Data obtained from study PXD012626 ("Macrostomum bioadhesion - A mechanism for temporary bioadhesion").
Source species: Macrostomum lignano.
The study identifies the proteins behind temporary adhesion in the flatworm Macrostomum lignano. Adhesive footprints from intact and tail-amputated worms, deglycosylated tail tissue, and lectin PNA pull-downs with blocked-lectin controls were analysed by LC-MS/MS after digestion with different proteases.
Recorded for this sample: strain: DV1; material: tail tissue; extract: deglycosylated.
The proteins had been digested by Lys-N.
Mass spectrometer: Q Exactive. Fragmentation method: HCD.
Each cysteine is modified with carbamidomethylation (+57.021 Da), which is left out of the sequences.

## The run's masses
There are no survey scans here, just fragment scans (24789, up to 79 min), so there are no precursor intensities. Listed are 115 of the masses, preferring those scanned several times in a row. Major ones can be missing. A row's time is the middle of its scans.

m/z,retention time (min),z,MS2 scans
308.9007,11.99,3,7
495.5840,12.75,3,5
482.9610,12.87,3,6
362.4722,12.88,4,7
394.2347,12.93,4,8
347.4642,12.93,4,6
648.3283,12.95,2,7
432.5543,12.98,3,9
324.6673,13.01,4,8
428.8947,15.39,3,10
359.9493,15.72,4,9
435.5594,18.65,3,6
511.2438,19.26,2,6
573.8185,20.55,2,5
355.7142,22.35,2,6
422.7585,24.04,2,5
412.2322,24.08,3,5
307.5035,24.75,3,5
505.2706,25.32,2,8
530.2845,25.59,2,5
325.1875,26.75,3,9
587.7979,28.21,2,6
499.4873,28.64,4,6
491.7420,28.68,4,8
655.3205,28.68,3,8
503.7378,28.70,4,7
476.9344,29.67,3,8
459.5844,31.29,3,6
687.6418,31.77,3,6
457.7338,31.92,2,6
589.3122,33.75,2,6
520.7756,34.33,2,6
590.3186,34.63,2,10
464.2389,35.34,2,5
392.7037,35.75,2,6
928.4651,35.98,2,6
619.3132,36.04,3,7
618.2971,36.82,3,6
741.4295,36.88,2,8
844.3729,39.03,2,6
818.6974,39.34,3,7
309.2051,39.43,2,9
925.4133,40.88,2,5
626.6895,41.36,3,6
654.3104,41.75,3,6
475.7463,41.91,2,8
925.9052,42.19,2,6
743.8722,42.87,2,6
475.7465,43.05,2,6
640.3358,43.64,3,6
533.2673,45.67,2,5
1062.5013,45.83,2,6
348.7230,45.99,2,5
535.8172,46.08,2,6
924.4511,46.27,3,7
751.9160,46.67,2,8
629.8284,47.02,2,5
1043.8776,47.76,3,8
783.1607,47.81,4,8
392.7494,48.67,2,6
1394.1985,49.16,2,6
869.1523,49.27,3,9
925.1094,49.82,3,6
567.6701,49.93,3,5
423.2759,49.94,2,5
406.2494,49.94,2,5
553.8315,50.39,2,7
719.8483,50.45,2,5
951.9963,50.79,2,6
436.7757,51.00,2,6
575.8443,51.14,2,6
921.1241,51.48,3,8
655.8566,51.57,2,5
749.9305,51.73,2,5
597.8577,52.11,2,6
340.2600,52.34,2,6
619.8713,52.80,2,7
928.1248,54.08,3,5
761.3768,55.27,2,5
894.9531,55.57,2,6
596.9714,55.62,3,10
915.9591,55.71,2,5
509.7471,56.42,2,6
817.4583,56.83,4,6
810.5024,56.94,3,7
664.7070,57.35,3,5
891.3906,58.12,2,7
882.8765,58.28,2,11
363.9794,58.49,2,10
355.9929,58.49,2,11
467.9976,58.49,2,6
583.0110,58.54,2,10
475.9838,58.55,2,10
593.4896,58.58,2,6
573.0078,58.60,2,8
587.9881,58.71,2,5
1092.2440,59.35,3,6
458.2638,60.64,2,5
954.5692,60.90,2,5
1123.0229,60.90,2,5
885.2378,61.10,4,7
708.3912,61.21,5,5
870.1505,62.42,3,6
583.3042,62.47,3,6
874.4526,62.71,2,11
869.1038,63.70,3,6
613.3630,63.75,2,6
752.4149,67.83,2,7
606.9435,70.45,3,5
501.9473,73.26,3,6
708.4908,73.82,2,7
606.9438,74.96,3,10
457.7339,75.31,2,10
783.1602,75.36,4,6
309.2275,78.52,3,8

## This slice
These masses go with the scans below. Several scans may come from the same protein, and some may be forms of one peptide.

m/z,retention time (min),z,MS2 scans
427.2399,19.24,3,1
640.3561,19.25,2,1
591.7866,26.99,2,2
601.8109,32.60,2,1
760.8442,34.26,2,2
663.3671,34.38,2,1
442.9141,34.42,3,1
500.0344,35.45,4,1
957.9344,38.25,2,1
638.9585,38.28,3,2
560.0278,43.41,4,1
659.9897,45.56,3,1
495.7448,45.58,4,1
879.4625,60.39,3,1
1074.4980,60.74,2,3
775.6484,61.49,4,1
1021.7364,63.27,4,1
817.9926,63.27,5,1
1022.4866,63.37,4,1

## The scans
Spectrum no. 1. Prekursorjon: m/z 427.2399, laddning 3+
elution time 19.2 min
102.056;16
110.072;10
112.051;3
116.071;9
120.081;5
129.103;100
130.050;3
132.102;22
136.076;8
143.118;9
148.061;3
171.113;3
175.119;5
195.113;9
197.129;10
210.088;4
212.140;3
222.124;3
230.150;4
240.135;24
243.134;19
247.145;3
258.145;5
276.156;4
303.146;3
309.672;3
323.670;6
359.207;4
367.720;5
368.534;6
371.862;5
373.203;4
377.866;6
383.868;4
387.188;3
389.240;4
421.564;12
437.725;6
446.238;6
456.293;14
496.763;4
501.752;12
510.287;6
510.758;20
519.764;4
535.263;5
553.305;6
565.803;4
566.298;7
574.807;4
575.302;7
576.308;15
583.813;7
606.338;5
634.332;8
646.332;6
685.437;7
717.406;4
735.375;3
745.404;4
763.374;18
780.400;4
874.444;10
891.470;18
Candidates:
1) KYRSQVEKEL 0.99
Source protein: Uncharacterized protein (BOX15_Mlig021321g1, A0A267E929)
Peak annotations:
ion	m/z
immonium E	102.056
y1	132.102
immonium Y	136.076
y2-H2O	243.134
b5-NH3 2+	323.670
int(EKE)	387.188
y3	389.240
parent-NH3 3+	421.564
b7-NH3 2+	437.725
b7 2+	446.238
b8 2+	510.287
int(YRSQ)	535.263
b9-H2O 2+	565.803
b9-NH3 2+	566.298
b9 2+	574.807
y9 2+	576.308
b5-NH3	646.332
y6	745.404
b7-NH3	874.444
b7	891.470

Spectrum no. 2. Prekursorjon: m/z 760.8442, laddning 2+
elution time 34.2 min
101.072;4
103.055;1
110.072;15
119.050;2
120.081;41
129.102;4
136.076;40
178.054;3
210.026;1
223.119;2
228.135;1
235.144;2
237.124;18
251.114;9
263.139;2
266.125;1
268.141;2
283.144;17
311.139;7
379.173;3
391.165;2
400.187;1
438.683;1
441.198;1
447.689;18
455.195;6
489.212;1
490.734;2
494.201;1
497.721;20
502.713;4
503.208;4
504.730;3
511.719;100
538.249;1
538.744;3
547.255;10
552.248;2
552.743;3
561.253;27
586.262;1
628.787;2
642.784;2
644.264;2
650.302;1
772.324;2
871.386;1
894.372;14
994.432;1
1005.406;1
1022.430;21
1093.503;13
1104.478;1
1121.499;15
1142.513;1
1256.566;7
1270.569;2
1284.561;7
Candidates:
1) [Acetyl]-AHQDREDQVYFA 0.99
Source protein: Uncharacterized protein (BOX15_Mlig021321g1, A0A267E929)
Peak annotations:
ion	m/z
immonium Q	101.072
immonium H	110.072
immonium F	120.081
immonium Y	136.076
a2	223.119
int(QV)	228.135
int(VY-CO)	235.144
y2	237.124
b2	251.114
int(VY)	263.139
int(HQ)	266.125
int(YF-CO)	283.144
int(YF)	311.139
b3	379.173
y3	400.187
b7-H2O 2+	438.683
b7 2+	447.689
b4	494.201
b8-H2O 2+	502.713
b8-NH3 2+	503.208
b8 2+	511.719
b9-H2O 2+	552.248
b9-NH3 2+	552.743
b9 2+	561.253
b10 2+	642.784
b5	650.302
y7	871.386
b7	894.372
a8	994.432
b8-NH3	1005.406
b8	1022.430
a9	1093.503
b9-NH3	1104.478
b9	1121.499
y9	1142.513
a10	1256.566
y10	1270.569
b10	1284.561

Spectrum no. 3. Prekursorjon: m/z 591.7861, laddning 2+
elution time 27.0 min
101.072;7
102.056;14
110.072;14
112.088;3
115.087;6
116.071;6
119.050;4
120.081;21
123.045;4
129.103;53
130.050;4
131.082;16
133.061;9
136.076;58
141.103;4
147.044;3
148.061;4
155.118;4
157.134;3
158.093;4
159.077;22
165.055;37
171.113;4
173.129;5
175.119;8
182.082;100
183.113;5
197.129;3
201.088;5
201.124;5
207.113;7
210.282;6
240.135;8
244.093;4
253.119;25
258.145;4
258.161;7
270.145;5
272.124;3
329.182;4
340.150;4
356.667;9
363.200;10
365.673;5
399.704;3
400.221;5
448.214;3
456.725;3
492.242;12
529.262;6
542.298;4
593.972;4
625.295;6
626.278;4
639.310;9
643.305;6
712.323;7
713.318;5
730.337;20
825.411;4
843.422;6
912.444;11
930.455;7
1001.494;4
Candidates:
1) KEAAENSLSAY 0.99
Source protein: Uncharacterized protein (BOX15_Mlig021321g1, A0A267E929)
Peak annotations:
ion	m/z
immonium E	102.056
int(SA-CO)	131.082
immonium Y	136.076
int(SA)	159.077
int(SL-CO)	173.129
y1	182.082
int(SL-H2O)	183.113
int(EA)	201.088
int(SL)	201.124
b2-H2O	240.135
int(EN)	244.093
y2	253.119
b2	258.145
int(EAA)	272.124
b3	329.182
y3	340.150
b7-H2O 2+	356.667
b7 2+	365.673
b4	400.221
b9-H2O 2+	456.725
b10-H2O 2+	492.242
b5	529.262
b6-H2O	625.295
b6-NH3	626.278
b6	643.305
b7-H2O	712.323
b7-NH3	713.318
b7	730.337
b8-H2O	825.411
b8	843.422
b9-H2O	912.444
b9	930.455
b10	1001.494

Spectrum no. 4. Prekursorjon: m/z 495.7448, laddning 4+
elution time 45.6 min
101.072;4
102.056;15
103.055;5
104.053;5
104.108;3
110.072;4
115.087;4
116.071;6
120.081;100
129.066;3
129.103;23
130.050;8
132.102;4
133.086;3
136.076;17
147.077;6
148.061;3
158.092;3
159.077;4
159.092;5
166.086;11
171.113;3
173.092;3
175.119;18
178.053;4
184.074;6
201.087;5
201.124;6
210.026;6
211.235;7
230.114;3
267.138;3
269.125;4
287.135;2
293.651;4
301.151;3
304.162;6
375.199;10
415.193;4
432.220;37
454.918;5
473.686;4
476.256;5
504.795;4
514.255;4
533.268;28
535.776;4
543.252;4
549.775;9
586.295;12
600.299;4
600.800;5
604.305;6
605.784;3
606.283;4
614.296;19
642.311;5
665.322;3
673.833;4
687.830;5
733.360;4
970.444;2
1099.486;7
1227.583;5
Candidates:
1) KGDYLRYMAEFATGAER isolated at M+2 0.99
Source protein: Uncharacterized protein (BOX15_Mlig021321g1, A0A267E929)
Peak annotations:
ion	m/z
int(GA-CO)	101.072
immonium E	102.056
immonium M	104.053
immonium F	120.081
int(GA)	129.066
immonium Y	136.076
y1-NH3	158.092
int(TG)	159.077
int(AT)	173.092
y1	175.119
int(AE)	201.087
int(ATG)	230.114
y5 2+	267.138
y2-NH3	287.135
y6-H2O 2+	293.651
b3	301.151
y2	304.162
y3	375.199
y4-NH3	415.193
y4	432.220
b8 2+	514.255
y5	533.268
b9 2+	549.775
y6-H2O	586.295
y6	604.305
b10-NH3 2+	605.784
b10-NH3 2+ iso1	606.283
b10 2+	614.296
b11 2+	687.830
y7-H2O	733.360
b10	1227.583

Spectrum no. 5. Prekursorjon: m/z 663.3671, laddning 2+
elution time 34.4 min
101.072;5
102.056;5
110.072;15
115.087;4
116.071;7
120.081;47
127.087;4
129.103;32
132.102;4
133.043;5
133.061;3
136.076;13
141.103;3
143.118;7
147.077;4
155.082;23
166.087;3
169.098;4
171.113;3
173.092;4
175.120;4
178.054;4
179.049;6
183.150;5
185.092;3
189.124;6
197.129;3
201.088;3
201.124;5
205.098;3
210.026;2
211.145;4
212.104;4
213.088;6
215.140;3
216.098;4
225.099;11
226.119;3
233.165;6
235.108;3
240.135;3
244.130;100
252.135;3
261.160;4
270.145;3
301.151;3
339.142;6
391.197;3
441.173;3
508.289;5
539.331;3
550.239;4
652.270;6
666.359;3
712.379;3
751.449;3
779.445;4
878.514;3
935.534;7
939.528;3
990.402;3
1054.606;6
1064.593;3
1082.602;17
Candidates:
1) KIEHGTIVGFPGA 0.99
Source protein: glutamate dehydrogenase [NAD(P)(+)] (BOX15_Mlig011448g1, A0A267G5X9)
Peak annotations:
ion	m/z
immonium E	102.056
immonium H	110.072
immonium F	120.081
int(PG-CO)	127.087
y2	147.077
int(PG)	155.082
int(TI-H2O)	197.129
int(GF)	205.098
int(TI)	215.140
y3-H2O	226.119
y3	244.130
y4	391.197
b4	508.289
b6	666.359
a7	751.449
b7	779.445
b8	878.514
b9	935.534
a10	1054.606
b10-H2O	1064.593
b10	1082.602

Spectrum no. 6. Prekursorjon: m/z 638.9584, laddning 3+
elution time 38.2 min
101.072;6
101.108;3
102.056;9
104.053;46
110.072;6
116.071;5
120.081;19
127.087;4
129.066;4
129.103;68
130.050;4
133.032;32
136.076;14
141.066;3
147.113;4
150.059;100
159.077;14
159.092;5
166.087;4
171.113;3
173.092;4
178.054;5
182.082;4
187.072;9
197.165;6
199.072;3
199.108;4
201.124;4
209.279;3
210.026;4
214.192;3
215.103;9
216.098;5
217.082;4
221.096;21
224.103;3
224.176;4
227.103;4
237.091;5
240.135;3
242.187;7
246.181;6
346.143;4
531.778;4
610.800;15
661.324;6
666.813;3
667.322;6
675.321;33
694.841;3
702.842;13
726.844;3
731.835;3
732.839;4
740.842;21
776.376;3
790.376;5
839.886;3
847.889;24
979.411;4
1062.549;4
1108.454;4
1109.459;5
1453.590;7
Candidates:
1) KLSEQAERYDEMVDAM 0.90
Source protein: Uncharacterized protein (BOX15_Mlig021321g1, A0A267E929)
Peak annotations:
ion	m/z
immonium Q	101.072
a1	101.108
immonium E	102.056
immonium M	104.053
immonium Y	136.076
y1	150.059
int(DA-CO)	159.077
int(DA)	187.072
int(SE-H2O)	199.072
int(LS)	201.124
a2	214.192
int(VD)	215.103
int(SE)	217.082
y2	221.096
b2-H2O	224.176
b2	242.187
int(MVD)	346.143
b10 2+	610.800
b11-NH3 2+	666.813
b11 2+	675.321
b12-H2O 2+	731.835
b12 2+	740.842
b13 2+	790.376
b14 2+	847.889

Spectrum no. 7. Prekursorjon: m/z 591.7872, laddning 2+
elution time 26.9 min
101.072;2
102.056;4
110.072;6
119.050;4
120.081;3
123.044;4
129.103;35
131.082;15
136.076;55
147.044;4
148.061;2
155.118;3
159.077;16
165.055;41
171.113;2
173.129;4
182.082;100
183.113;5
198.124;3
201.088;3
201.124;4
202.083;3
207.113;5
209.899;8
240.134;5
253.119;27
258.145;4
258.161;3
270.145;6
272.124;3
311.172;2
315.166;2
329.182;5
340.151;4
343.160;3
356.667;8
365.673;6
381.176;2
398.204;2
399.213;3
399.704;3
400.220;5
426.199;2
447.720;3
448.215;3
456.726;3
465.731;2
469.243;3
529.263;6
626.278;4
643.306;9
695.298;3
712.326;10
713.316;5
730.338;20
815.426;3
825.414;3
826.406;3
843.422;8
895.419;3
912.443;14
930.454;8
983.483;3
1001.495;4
Same precursor as scan 3 and at about the same time. Recurring here: that scan's b7, b7 2+, b8, b9, b10, y1, y2 and y3.
Candidates:
1) KEAAENSLSAY 0.99
Source protein: Uncharacterized protein (BOX15_Mlig021321g1, A0A267E929)
Peak annotations:
ion	m/z
immonium E	102.056
int(SA-CO)	131.082
immonium Y	136.076
int(SA)	159.077
int(SL-CO)	173.129
y1	182.082
int(SL-H2O)	183.113
int(EA)	201.088
int(SL)	201.124
int(NS)	202.083
b2-H2O	240.134
y2	253.119
b2	258.145
int(EAA)	272.124
b3-H2O	311.172
int(NSL)	315.166
b3	329.182
y3	340.151
b7-H2O 2+	356.667
b7 2+	365.673
b4	400.220
b9-H2O 2+	456.726
b9 2+	465.731
b5	529.263
b6-NH3	626.278
b6	643.306
b7-H2O	712.326
b7-NH3	713.316
b7	730.338
a8	815.426
b8-H2O	825.414
b8	843.422
b9-H2O	912.443
b9	930.454
b10-H2O	983.483
b10	1001.495

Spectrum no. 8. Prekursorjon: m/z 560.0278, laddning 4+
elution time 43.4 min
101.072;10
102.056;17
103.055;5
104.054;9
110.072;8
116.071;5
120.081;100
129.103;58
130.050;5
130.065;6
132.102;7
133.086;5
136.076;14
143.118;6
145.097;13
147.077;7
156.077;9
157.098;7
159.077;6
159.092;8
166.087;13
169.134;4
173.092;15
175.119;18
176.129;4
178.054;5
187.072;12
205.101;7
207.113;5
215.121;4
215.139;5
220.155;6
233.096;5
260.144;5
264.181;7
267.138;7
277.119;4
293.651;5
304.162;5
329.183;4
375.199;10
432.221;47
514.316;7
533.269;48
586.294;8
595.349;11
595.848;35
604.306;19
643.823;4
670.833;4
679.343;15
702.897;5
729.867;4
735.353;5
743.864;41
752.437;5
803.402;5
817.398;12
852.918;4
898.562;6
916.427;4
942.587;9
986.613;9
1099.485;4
Candidates:
1) KMKGDYLRYMAEFATGAER 0.99
Source protein: Uncharacterized protein (BOX15_Mlig021321g1, A0A267E929)
Peak annotations:
ion	m/z
immonium E	102.056
immonium M	104.054
immonium F	120.081
immonium Y	136.076
int(AT-CO)	145.097
int(TG)	159.077
int(AT)	173.092
y1	175.119
b2	260.144
y5 2+	267.138
int(EF)	277.119
y6-H2O 2+	293.651
y2	304.162
y3	375.199
y4	432.221
y5	533.269
y6-H2O	586.294
y6	604.306
b10 2+	643.823
b11-NH3 2+	670.833
b11 2+	679.343
b12-NH3 2+	735.353
b12 2+	743.864
b13 2+	817.398
b14 2+	852.918
y16-H2O 2+	916.427

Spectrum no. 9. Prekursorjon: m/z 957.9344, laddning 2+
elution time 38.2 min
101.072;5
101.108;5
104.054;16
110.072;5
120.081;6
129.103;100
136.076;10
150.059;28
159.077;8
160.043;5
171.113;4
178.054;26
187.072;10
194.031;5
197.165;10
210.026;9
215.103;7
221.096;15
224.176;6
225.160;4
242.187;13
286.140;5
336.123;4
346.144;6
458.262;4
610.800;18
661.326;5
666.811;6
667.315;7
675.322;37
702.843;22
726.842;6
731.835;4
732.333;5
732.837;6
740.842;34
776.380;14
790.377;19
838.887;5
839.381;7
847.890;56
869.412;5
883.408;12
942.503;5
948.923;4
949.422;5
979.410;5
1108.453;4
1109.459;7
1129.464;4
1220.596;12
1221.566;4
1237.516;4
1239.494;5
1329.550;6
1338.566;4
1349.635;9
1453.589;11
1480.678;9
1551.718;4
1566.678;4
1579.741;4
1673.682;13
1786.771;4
The same neutral mass as scan 6, in a different charge state and at about the same time. The peaks in common include scan 6's b2, b10 2+, b11 2+, b12 2+, b13 2+, b14 2+, y1 and y2.
Candidates:
1) KLSEQAERYDEMVDAM 0.99
Source protein: Uncharacterized protein (BOX15_Mlig021321g1, A0A267E929)
Peak annotations:
ion	m/z
immonium Q	101.072
a1	101.108
immonium M	104.054
immonium Y	136.076
y1	150.059
int(DA-CO)	159.077
int(DA)	187.072
int(VD)	215.103
y2	221.096
b2-H2O	224.176
b2-NH3	225.160
b2	242.187
int(VDA)	286.140
y3	336.123
int(MVD)	346.144
b4	458.262
b10 2+	610.800
b11-NH3 2+	666.811
b11-NH3 2+ iso1	667.315
b11 2+	675.322
b12-H2O 2+	731.835
b12-NH3 2+	732.333
b12-NH3 2+ iso1	732.837
b12 2+	740.842
b13 2+	790.377
b14-H2O 2+	838.887
b14-NH3 2+	839.381
b14 2+	847.890
b15 2+	883.408
b8	942.503
parent-H2O 2+	948.923
parent-NH3 2+	949.422
y9	1129.464
b10	1220.596
y11	1329.550
b11	1349.635
b12	1480.678
b13	1579.741
y14	1673.682
y15	1786.771

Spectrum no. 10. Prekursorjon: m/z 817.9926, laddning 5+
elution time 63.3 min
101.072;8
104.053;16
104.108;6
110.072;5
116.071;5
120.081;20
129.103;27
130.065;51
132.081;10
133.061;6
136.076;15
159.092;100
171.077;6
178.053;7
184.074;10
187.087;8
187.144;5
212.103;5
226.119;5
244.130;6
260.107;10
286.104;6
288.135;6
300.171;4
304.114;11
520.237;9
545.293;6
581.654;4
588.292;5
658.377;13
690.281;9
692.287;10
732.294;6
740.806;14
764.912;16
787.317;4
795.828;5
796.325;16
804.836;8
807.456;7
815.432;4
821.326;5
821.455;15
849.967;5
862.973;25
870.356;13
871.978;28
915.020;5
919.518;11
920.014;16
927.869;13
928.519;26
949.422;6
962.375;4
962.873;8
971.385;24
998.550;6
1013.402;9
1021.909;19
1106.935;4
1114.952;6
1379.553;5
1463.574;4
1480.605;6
Candidates:
1) KDSTLIMQLLRDNLTLWTSDMQTGDEEKEGDKDSGN isolated at M+2 0.99
Source protein: Uncharacterized protein (BOX15_Mlig021321g1, A0A267E929)
Peak annotations:
ion	m/z
immonium Q	101.072
immonium M	104.053
y1	133.061
immonium W	159.092
b2-H2O	226.119
b2	244.130
int(MQ)	260.107
int(DST-H2O)	286.104
int(WT)	288.135
int(LW)	300.171
int(DST)	304.114
y5	520.237
b5	545.293
b15 3+	581.654
b6	658.377
y13 2+	690.281
y7	692.287
y14-NH3 2+	732.294
y14 2+	740.806
b13 2+	764.912
y15-H2O 2+	795.828
y15-NH3 2+	796.325
y15 2+	804.836
y8	821.326
b14 2+	821.455
b15-H2O 2+	862.973
y16 2+	870.356
b15 2+	871.978
b16-H2O 2+	919.518
b16-NH3 2+	920.014
y17 2+	927.869
b16 2+	928.519
y9	949.422
y18-H2O 2+	962.375
y18-NH3 2+	962.873
y18 2+	971.385
y19-NH3 2+	1013.402
y19 2+	1021.909
y20 2+	1114.952
y13	1379.553
y14-NH3	1463.574
y14	1480.605

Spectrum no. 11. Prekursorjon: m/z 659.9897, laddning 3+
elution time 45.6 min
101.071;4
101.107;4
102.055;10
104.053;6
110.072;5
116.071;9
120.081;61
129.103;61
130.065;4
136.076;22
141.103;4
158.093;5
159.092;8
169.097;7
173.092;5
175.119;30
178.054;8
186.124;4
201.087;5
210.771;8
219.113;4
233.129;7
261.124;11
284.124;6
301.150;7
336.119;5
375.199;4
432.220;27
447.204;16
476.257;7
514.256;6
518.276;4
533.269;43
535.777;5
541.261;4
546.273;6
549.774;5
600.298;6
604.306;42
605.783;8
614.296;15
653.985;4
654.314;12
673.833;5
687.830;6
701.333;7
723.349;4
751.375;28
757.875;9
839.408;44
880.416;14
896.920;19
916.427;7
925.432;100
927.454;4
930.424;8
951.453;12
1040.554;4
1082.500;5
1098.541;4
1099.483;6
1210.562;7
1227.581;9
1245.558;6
Against scan 8, this peptide measures about 259.13 Da lighter. Shared peaks include that scan's y1, y3, y4, y5 and y6. Moved by the same mass, divided by the ion's charge: that scan's b10 2+ to 514.256 (b8 2+ here), b11 2+ to 549.774 (b9 2+ here), b12 2+ to 614.296 (b10 2+ here), b13 2+ to 687.830 (b11 2+ here), b14 2+ to 723.349 (b12 2+ here).
Candidates:
1) KGDYLRYMAEFATGAER 0.99
Source protein: Uncharacterized protein (BOX15_Mlig021321g1, A0A267E929)
Peak annotations:
ion	m/z
a1	101.107
immonium E	102.055
immonium M	104.053
immonium F	120.081
immonium Y	136.076
y1-NH3	158.093
b2-NH3	169.097
int(AT)	173.092
y1	175.119
b2	186.124
int(AE)	201.087
int(FA)	219.113
b3-NH3	284.124
b3	301.150
int(GDY)	336.119
y3	375.199
y4	432.220
b8 2+	514.256
y5	533.269
b9-NH3 2+	541.261
b9 2+	549.774
y6	604.306
b10-NH3 2+	605.783
b10 2+	614.296
parent-H2O 3+	653.985
parent-NH3 3+	654.314
b11 2+	687.830
y12 2+	701.333
b12 2+	723.349
y7	751.375
y13 2+	757.875
y14 2+	839.408
y8	880.416
y15 2+	896.920
y16-H2O 2+	916.427
y16 2+	925.432
y9	951.453
y10	1082.500
b9	1098.541
b10-NH3	1210.562
b10	1227.581
y11	1245.558

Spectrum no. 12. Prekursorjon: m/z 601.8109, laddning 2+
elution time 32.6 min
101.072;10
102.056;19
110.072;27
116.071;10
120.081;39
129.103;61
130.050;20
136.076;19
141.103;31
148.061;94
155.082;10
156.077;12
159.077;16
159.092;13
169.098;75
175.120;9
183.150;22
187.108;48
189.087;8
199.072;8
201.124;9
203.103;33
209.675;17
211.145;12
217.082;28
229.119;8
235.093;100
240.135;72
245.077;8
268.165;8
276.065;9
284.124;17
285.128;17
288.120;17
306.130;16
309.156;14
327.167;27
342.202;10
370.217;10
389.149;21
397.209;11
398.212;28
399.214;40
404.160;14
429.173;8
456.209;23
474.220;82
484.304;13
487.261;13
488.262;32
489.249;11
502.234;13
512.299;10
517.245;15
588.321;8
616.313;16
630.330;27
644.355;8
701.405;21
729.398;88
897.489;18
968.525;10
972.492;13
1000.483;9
Candidates:
1) KCDILVPAASE 0.99
Source protein: glutamate dehydrogenase [NAD(P)(+)] (BOX15_Mlig011448g1, A0A267G5X9)
Peak annotations:
ion	m/z
immonium E	102.056
y1-H2O	130.050
y1	148.061
y2-H2O	217.082
y2	235.093
int(PAA)	240.135
int(VPA)	268.165
y3-H2O	288.120
y3	306.130
int(PAAS)	327.167
int(DIL)	342.202
int(CDI)	389.149
b3	404.160
y5-H2O	456.209
y5	474.220
a4	489.249
int(CDIL)	502.234
b4	517.245
b5	630.330
a6	701.405
b6	729.398
b8	897.489
b9	968.525

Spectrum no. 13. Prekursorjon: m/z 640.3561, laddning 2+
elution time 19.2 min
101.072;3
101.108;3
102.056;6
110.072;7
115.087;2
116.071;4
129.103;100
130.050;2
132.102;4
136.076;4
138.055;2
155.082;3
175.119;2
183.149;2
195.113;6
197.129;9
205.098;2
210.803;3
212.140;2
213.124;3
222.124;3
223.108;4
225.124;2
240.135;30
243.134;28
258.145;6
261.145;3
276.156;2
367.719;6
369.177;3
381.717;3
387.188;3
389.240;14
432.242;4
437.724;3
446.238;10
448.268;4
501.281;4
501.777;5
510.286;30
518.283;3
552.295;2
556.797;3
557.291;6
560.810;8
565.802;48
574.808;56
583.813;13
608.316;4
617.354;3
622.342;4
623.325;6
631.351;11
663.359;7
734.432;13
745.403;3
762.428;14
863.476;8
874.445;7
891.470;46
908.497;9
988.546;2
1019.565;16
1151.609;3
Same neutral mass as scan 1, at another charge and at about the same time. Shared peaks include that scan's b7, b7 2+, b8 2+, b9 2+, y1 and y3.
Candidates:
1) KYRSQVEKEL 0.99
Source protein: Uncharacterized protein (BOX15_Mlig021321g1, A0A267E929)
Peak annotations:
ion	m/z
immonium Q	101.072
a1	101.108
immonium E	102.056
y1	132.102
immonium Y	136.076
int(EK-H2O)	240.135
y2-H2O	243.134
int(EK)	258.145
y2	261.145
int(EKE-H2O)	369.177
b6 2+	381.717
int(EKE)	387.188
y3	389.240
b7-NH3 2+	437.724
b7 2+	446.238
b3	448.268
b8-H2O 2+	501.281
b8-NH3 2+	501.777
b8 2+	510.286
y4	518.283
b9-H2O 2+	565.802
b9 2+	574.808
y5	617.354
parent-H2O 2+	631.351
b5	663.359
a6	734.432
b6	762.428
a7	863.476
b7-NH3	874.445
b7	891.470
y8	988.546
b8	1019.565
y9	1151.609

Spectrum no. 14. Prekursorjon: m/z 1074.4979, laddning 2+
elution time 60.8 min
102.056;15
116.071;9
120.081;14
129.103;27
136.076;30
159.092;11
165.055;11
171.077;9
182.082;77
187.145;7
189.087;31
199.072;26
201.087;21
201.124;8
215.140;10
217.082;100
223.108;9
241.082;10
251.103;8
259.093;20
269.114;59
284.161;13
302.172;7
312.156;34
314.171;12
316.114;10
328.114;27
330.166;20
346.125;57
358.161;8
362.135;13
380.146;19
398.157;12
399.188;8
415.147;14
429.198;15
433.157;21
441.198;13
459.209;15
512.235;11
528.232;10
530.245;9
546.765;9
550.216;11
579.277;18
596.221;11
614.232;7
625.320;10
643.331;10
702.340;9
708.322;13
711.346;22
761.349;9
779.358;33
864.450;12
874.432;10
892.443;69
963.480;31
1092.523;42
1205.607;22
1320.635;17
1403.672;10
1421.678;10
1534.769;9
Candidates:
1) KTSFDEAIAELDTLSEESY 0.99
Source protein: Uncharacterized protein (BOX15_Mlig021321g1, A0A267E929)
Peak annotations:
ion	m/z
immonium E	102.056
immonium F	120.081
immonium Y	136.076
int(TS-H2O)	171.077
y1	182.082
int(TL-CO)	187.145
int(TS)	189.087
int(DT-H2O)	199.072
int(EA)	201.087
int(LS)	201.124
int(TL)	215.140
int(DT)	217.082
int(EE-H2O)	241.082
y2-H2O	251.103
int(EE)	259.093
y2	269.114
int(TLS-H2O)	284.161
int(TLS)	302.172
int(LDT-H2O)	312.156
int(EAI)	314.171
int(DEA)	316.114
int(SEE-H2O)	328.114
int(LDT)	330.166
int(SEE)	346.125
int(ELD)	358.161
y3-H2O	380.146
y3	398.157
int(DEAI)	429.198
int(SEES)	433.157
int(ELDT)	459.209
b10 2+	546.765
b5	579.277
y5-H2O	596.221
y5	614.232
b13-H2O 2+	702.340
b6	708.322
b13 2+	711.346
b7-H2O	761.349
b7	779.358
a8	864.450
b8-H2O	874.432
b8	892.443
b9	963.480
b10	1092.523
b11	1205.607
b12	1320.635
b13-H2O	1403.672
b13	1421.678
b14	1534.769

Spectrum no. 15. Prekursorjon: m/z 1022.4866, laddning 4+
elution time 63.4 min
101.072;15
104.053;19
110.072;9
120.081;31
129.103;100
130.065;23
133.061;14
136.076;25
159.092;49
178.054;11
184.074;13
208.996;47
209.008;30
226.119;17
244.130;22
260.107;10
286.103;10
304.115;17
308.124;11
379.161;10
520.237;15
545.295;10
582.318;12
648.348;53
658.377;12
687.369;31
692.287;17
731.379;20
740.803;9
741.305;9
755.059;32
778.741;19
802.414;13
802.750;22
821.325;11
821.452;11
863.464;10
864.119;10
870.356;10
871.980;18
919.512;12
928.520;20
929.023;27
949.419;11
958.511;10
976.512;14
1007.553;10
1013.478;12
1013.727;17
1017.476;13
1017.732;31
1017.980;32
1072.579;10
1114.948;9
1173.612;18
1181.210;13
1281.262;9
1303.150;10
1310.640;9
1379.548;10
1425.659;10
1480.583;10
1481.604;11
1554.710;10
Candidates:
1) KDSTLIMQLLRDNLTLWTSDMQTGDEEKEGDKDSGN isolated at M+3 0.85
Source protein: Uncharacterized protein (BOX15_Mlig021321g1, A0A267E929)
Peak annotations:
ion	m/z
immonium Q	101.072
immonium M	104.053
y1	133.061
immonium W	159.092
b2-H2O	226.119
b2	244.130
int(DST-H2O)	286.103
int(DST)	304.115
y5	520.237
b5	545.295
b6	658.377
y7	692.287
y14 2+	740.803
y14 2+ iso1	741.305
y8	821.325
b14 2+	821.452
b15-NH3 2+	863.464
y16 2+	870.356
b15 2+	871.980
b16-H2O 2+	919.512
b16 2+	928.520
b16 2+ iso1	929.023
y9	949.419
parent-NH3 4+	1017.476
parent-NH3 4+ iso1	1017.732
parent-NH3 4+ iso2	1017.980
y20 2+	1114.948
y13	1379.548
y14	1480.583

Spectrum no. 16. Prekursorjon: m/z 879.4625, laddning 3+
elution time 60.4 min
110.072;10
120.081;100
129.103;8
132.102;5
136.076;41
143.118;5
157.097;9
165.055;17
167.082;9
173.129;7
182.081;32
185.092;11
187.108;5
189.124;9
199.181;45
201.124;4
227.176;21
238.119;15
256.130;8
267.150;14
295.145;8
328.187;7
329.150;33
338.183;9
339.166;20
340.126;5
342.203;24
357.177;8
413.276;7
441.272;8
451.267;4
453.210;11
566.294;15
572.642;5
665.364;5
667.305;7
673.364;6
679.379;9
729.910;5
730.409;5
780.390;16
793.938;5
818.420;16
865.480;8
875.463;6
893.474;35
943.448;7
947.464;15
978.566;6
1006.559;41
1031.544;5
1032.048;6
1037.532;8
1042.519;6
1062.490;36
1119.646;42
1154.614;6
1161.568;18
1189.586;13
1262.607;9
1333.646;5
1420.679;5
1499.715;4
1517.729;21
Candidates:
1) ILDVLDSHLIPSATVDESRVFFY 0.99
Source protein: Uncharacterized protein (BOX15_Mlig021321g1, A0A267E929)
Peak annotations:
ion	m/z
immonium H	110.072
immonium F	120.081
immonium Y	136.076
int(PS-CO)	157.097
int(PS-H2O)	167.082
int(TV-CO)	173.129
y1	182.081
int(PS)	185.092
a2	199.181
int(TV)	201.124
b2	227.176
int(PSA-H2O)	238.119
int(PSA)	256.130
int(FF-CO)	267.150
int(FF)	295.145
int(LDV)	328.187
y2	329.150
int(SHL)	338.183
int(DSH)	340.126
b3	342.203
int(PSAT)	357.177
a4	413.276
b4	441.272
int(SHLI)	451.267
int(LDSH)	453.210
y6	818.420
a8	865.480
b8-H2O	875.463
b8	893.474
y7	947.464
a9	978.566
b9	1006.559
b19 2+	1031.544
b19 2+ iso1	1032.048
y8	1062.490
b10	1119.646
b21 2+	1154.614
y9	1161.568
y10	1262.607
y11	1333.646
y12	1420.679
y13-H2O	1499.715
y13	1517.729

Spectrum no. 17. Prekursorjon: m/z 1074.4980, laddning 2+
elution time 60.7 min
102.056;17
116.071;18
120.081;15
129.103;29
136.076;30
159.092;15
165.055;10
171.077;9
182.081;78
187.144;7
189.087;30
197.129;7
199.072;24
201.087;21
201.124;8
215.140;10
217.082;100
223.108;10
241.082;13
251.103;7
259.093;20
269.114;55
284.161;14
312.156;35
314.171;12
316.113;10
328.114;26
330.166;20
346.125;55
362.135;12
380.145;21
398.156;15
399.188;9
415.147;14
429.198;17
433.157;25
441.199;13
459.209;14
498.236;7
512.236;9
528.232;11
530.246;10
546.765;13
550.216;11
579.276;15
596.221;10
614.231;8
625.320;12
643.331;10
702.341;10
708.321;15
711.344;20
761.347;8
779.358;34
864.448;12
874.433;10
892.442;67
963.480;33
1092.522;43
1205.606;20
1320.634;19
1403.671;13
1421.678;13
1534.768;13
The same precursor as scan 14 and at about the same time. Recurring here: scan 14's b12, b13, b13 2+, b14, y1, y2, y3 and y5.
Candidates:
1) KTSFDEAIAELDTLSEESY 0.99
Source protein: Uncharacterized protein (BOX15_Mlig021321g1, A0A267E929)
Peak annotations:
ion	m/z
immonium E	102.056
immonium F	120.081
immonium Y	136.076
int(TS-H2O)	171.077
y1	182.081
int(TL-CO)	187.144
int(TS)	189.087
int(TL-H2O)	197.129
int(DT-H2O)	199.072
int(EA)	201.087
int(LS)	201.124
int(TL)	215.140
int(DT)	217.082
int(EE-H2O)	241.082
y2-H2O	251.103
int(EE)	259.093
y2	269.114
int(LDT-H2O)	312.156
int(EAI)	314.171
int(DEA)	316.113
int(SEE-H2O)	328.114
int(LDT)	330.166
int(SEE)	346.125
y3-H2O	380.145
y3	398.156
int(DEAI)	429.198
int(SEES)	433.157
int(ELDT)	459.209
b10 2+	546.765
b5	579.276
y5-H2O	596.221
y5	614.231
b13-H2O 2+	702.341
b6	708.321
b13 2+	711.344
b7-H2O	761.347
b7	779.358
a8	864.448
b8-H2O	874.433
b8	892.442
b9	963.480
b10	1092.522
b11	1205.606
b12	1320.634
b13-H2O	1403.671
b13	1421.678
b14	1534.768

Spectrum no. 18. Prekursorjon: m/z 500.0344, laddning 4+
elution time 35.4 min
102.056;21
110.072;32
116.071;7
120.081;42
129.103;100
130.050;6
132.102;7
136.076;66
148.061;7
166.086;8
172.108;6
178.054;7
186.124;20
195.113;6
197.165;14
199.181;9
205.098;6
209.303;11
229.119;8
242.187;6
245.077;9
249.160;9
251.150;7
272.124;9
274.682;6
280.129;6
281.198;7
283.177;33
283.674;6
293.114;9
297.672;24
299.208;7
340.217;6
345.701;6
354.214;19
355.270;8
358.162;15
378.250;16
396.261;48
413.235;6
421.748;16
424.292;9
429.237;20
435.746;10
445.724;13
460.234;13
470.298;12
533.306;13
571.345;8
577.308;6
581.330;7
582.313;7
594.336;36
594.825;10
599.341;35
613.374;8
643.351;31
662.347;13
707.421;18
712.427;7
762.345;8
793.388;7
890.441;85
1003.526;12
Candidates:
1) KLIDELPGKLPMEERTK 0.99
Source protein: glutamate dehydrogenase [NAD(P)(+)] (BOX15_Mlig011448g1, A0A267G5X9)
Peak annotations:
ion	m/z
immonium E	102.056
y2-NH3 2+	116.071
y1-H2O	129.103
b2	242.187
int(PGK)	283.177
int(GKL)	299.208
b3	355.270
int(IDE)	358.162
int(LPGK)	396.261
y11 3+	429.237
y7 2+	445.724
b4	470.298
y4	533.306
a5	571.345
b5-H2O	581.330
b5-NH3	582.313
y10 2+	594.825
b5	599.341
y11 2+	643.351
y5	662.347
b6	712.427
y6	793.388
y7	890.441
y8	1003.526

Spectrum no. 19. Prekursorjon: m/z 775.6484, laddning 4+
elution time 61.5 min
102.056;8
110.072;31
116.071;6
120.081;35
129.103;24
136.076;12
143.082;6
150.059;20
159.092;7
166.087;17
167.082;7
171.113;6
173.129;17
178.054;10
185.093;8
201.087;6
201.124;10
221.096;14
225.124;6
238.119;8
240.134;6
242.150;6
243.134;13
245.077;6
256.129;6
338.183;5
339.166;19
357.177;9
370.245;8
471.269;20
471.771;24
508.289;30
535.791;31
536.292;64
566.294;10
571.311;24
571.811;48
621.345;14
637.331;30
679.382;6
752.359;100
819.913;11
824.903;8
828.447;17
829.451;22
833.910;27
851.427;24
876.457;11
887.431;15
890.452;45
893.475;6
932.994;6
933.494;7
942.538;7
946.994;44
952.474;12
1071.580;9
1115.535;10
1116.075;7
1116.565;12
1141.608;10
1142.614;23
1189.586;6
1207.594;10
Candidates:
1) KQICEDILDVLDSHLIPSATVDESRVF 0.90
Source protein: Uncharacterized protein (BOX15_Mlig021321g1, A0A267E929)
Peak annotations:
ion	m/z
immonium E	102.056
immonium H	110.072
immonium F	120.081
y1	166.087
int(PS-H2O)	167.082
int(TV-CO)	173.129
int(PS)	185.093
int(TV)	201.124
int(PSA-H2O)	238.119
b2-NH3	240.134
int(QI)	242.150
int(ED)	245.077
int(PSA)	256.129
int(SHL)	338.183
int(PSAT)	357.177
b3	370.245
y4	508.289
y5	637.331
y6	752.359
b14-H2O 2+	824.903
b14 2+	833.910
y7	851.427
b7	887.431
b15 2+	890.452
b16 2+	946.994
y8	952.474
b9	1115.535
b20-H2O 2+	1116.075
b20-NH3 2+	1116.565
y11-H2O	1189.586
y11	1207.594

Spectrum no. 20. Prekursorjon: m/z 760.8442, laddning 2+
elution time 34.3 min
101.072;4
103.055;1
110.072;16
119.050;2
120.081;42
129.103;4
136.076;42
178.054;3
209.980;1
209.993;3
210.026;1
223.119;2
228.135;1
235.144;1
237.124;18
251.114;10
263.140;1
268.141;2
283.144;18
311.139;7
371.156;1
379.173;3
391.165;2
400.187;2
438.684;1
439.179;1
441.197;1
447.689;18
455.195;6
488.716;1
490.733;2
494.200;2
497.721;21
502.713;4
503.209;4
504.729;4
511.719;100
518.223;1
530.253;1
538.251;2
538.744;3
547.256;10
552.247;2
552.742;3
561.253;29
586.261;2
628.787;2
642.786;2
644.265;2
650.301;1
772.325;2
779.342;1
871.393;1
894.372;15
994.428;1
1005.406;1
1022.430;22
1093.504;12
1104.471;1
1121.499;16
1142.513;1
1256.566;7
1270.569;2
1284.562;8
The same precursor as scan 2 and at about the same time. The peaks in common include that scan's b9 2+, b10, b10 2+, y2, y3, y7, y9 and y10.
Candidates:
1) [Acetyl]-AHQDREDQVYFA 0.99
Source protein: Uncharacterized protein (BOX15_Mlig021321g1, A0A267E929)
Peak annotations:
ion	m/z
immonium Q	101.072
immonium H	110.072
immonium F	120.081
immonium Y	136.076
a2	223.119
int(QV)	228.135
int(VY-CO)	235.144
y2	237.124
b2	251.114
int(VY)	263.140
int(YF-CO)	283.144
int(YF)	311.139
b3	379.173
y3	400.187
b7-H2O 2+	438.684
b7-NH3 2+	439.179
b7 2+	447.689
b4	494.200
b8-H2O 2+	502.713
b8-NH3 2+	503.209
b8 2+	511.719
b9-H2O 2+	552.247
b9-NH3 2+	552.742
b9 2+	561.253
b10 2+	642.786
b5	650.301
b6	779.342
y7	871.393
b7	894.372
b8-NH3	1005.406
b8	1022.430
a9	1093.504
b9-NH3	1104.471
b9	1121.499
y9	1142.513
a10	1256.566
y10	1270.569
b10	1284.562

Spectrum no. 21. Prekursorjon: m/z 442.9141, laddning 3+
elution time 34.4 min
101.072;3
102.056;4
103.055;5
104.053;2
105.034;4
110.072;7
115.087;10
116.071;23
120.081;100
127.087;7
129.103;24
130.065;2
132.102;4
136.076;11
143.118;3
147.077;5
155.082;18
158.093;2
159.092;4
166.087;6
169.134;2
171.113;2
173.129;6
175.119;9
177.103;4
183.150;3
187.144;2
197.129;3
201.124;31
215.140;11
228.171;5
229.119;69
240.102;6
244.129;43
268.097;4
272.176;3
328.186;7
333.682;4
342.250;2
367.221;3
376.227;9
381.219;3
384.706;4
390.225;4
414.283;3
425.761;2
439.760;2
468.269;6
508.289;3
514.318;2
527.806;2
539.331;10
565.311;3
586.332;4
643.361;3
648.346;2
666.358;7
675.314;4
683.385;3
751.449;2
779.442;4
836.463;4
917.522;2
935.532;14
Candidates:
1) KIEHGTIVGFPGA isolated at M+1 0.99
Source protein: glutamate dehydrogenase [NAD(P)(+)] (BOX15_Mlig011448g1, A0A267G5X9)
Peak annotations:
ion	m/z
immonium E	102.056
immonium H	110.072
immonium F	120.081
y2	147.077
y3	244.129
b6 2+	333.682
b7-H2O 2+	381.219
b7 2+	390.225
b8 2+	439.760
b9 2+	468.269
b4	508.289
b5	565.311
b6-H2O	648.346
b6	666.358
a7	751.449
b7	779.442
b9-H2O	917.522
b9	935.532

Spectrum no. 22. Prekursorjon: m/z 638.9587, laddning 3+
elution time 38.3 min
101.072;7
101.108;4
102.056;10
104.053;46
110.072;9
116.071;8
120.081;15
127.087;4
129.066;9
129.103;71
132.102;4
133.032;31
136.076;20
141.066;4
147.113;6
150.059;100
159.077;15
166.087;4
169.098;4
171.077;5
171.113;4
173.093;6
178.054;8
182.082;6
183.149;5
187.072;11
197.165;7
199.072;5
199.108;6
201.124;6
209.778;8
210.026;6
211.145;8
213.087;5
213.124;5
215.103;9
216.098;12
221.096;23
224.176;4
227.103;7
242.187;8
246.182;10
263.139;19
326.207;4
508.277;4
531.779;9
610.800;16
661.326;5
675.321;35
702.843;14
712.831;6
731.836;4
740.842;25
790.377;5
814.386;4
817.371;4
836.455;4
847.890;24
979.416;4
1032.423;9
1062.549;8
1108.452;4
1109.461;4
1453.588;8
Same neutral mass as scan 9, at another charge and at about the same time. Shared peaks include that scan's b2, b10 2+, b11 2+, b12 2+, b13 2+, b14 2+, y1 and y2.
Candidates:
1) KLSEQAERYDEMVDAM 0.90
Source protein: Uncharacterized protein (BOX15_Mlig021321g1, A0A267E929)
Peak annotations:
ion	m/z
immonium Q	101.072
a1	101.108
immonium E	102.056
immonium M	104.053
immonium Y	136.076
y1	150.059
int(DA-CO)	159.077
int(DA)	187.072
int(LS)	201.124
int(VD)	215.103
y2	221.096
b2-H2O	224.176
b2	242.187
b10 2+	610.800
b11 2+	675.321
b12-H2O 2+	731.836
b12 2+	740.842
b13 2+	790.377
b14 2+	847.890

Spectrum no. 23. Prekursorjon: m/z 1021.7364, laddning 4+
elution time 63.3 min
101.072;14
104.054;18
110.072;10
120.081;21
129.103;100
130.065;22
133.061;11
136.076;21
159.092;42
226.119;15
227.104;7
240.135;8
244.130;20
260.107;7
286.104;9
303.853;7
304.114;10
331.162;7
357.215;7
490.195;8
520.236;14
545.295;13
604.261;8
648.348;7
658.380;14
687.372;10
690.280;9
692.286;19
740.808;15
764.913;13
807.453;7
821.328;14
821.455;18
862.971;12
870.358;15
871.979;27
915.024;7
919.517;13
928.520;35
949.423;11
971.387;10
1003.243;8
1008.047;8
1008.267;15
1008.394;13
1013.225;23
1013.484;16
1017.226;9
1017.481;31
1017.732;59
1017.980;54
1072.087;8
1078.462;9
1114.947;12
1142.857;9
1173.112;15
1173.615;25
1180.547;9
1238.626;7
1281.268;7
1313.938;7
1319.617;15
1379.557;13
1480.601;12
Candidates:
1) KDSTLIMQLLRDNLTLWTSDMQTGDEEKEGDKDSGN 0.99
Source protein: Uncharacterized protein (BOX15_Mlig021321g1, A0A267E929)
Peak annotations:
ion	m/z
immonium Q	101.072
immonium M	104.054
y1	133.061
immonium W	159.092
b2-H2O	226.119
b2-NH3	227.104
b2	244.130
int(MQ)	260.107
int(DST-H2O)	286.104
int(DST)	304.114
b3	331.162
int(WTSD)	490.195
y5	520.236
b5	545.295
y11 2+	604.261
b6	658.380
y13 2+	690.280
y7	692.286
y14 2+	740.808
b13 2+	764.913
y8	821.328
b14 2+	821.455
b15-H2O 2+	862.971
y16 2+	870.358
b15 2+	871.979
b16-H2O 2+	919.517
b16 2+	928.520
y9	949.423
y18 2+	971.387
parent-H2O 4+	1017.226
parent-NH3 4+	1017.481
parent-NH3 4+ iso1	1017.732
parent-NH3 4+ iso2	1017.980
b18 2+	1072.087
y10	1078.462
y20 2+	1114.947
y30 3+	1142.857
b20 2+	1173.112
b20 2+ iso1	1173.615
y31 3+	1180.547
b21 2+	1238.626
y13	1379.557
y14	1480.601

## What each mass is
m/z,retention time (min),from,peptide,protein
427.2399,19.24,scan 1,KYRSQVEKEL,Uncharacterized protein (A0A267E929)
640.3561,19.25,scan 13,KYRSQVEKEL,Uncharacterized protein (A0A267E929)
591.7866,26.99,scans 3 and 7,KEAAENSLSAY,Uncharacterized protein (A0A267E929)
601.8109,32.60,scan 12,KCDILVPAASE,glutamate dehydrogenase [NAD(P)(+)] (A0A267G5X9)
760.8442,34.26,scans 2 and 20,[Acetyl]-AHQDREDQVYFA,Uncharacterized protein (A0A267E929)
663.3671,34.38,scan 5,KIEHGTIVGFPGA,glutamate dehydrogenase [NAD(P)(+)] (A0A267G5X9)
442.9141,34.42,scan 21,KIEHGTIVGFPGA isolated at M+1,glutamate dehydrogenase [NAD(P)(+)] (A0A267G5X9)
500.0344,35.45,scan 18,KLIDELPGKLPMEERTK,glutamate dehydrogenase [NAD(P)(+)] (A0A267G5X9)
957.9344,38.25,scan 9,KLSEQAERYDEMVDAM,Uncharacterized protein (A0A267E929)
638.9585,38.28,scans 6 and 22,KLSEQAERYDEMVDAM,Uncharacterized protein (A0A267E929)
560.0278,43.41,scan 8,KMKGDYLRYMAEFATGAER,Uncharacterized protein (A0A267E929)
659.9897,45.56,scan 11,KGDYLRYMAEFATGAER,Uncharacterized protein (A0A267E929)
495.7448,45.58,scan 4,KGDYLRYMAEFATGAER isolated at M+2,Uncharacterized protein (A0A267E929)
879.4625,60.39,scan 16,ILDVLDSHLIPSATVDESRVFFY,Uncharacterized protein (A0A267E929)
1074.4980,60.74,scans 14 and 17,KTSFDEAIAELDTLSEESY,Uncharacterized protein (A0A267E929)
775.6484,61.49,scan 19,KQICEDILDVLDSHLIPSATVDESRVF,Uncharacterized protein (A0A267E929)
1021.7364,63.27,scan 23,KDSTLIMQLLRDNLTLWTSDMQTGDEEKEGDKDSGN,Uncharacterized protein (A0A267E929)
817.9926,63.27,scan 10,KDSTLIMQLLRDNLTLWTSDMQTGDEEKEGDKDSGN isolated at M+2,Uncharacterized protein (A0A267E929)
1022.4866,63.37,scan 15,KDSTLIMQLLRDNLTLWTSDMQTGDEEKEGDKDSGN isolated at M+3,Uncharacterized protein (A0A267E929)

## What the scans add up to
- Scans 1, 2, 3, 4, 6, 7, 8, 9, 10, 11, 13, 14, 15, 16, 17, 19, 20, 22 and 23: 10 peptides of Uncharacterized protein (BOX15_Mlig021321g1, A0A267E929). These scans cover residues 2-29, 86-154 and 198-252 of its 252 residues.
- Scans 5, 12, 18 and 21: 3 peptides of glutamate dehydrogenase [NAD(P)(+)] (BOX15_Mlig011448g1, A0A267G5X9). These scans cover residues 56-72, 324-336 and 349-359 of its 683 residues.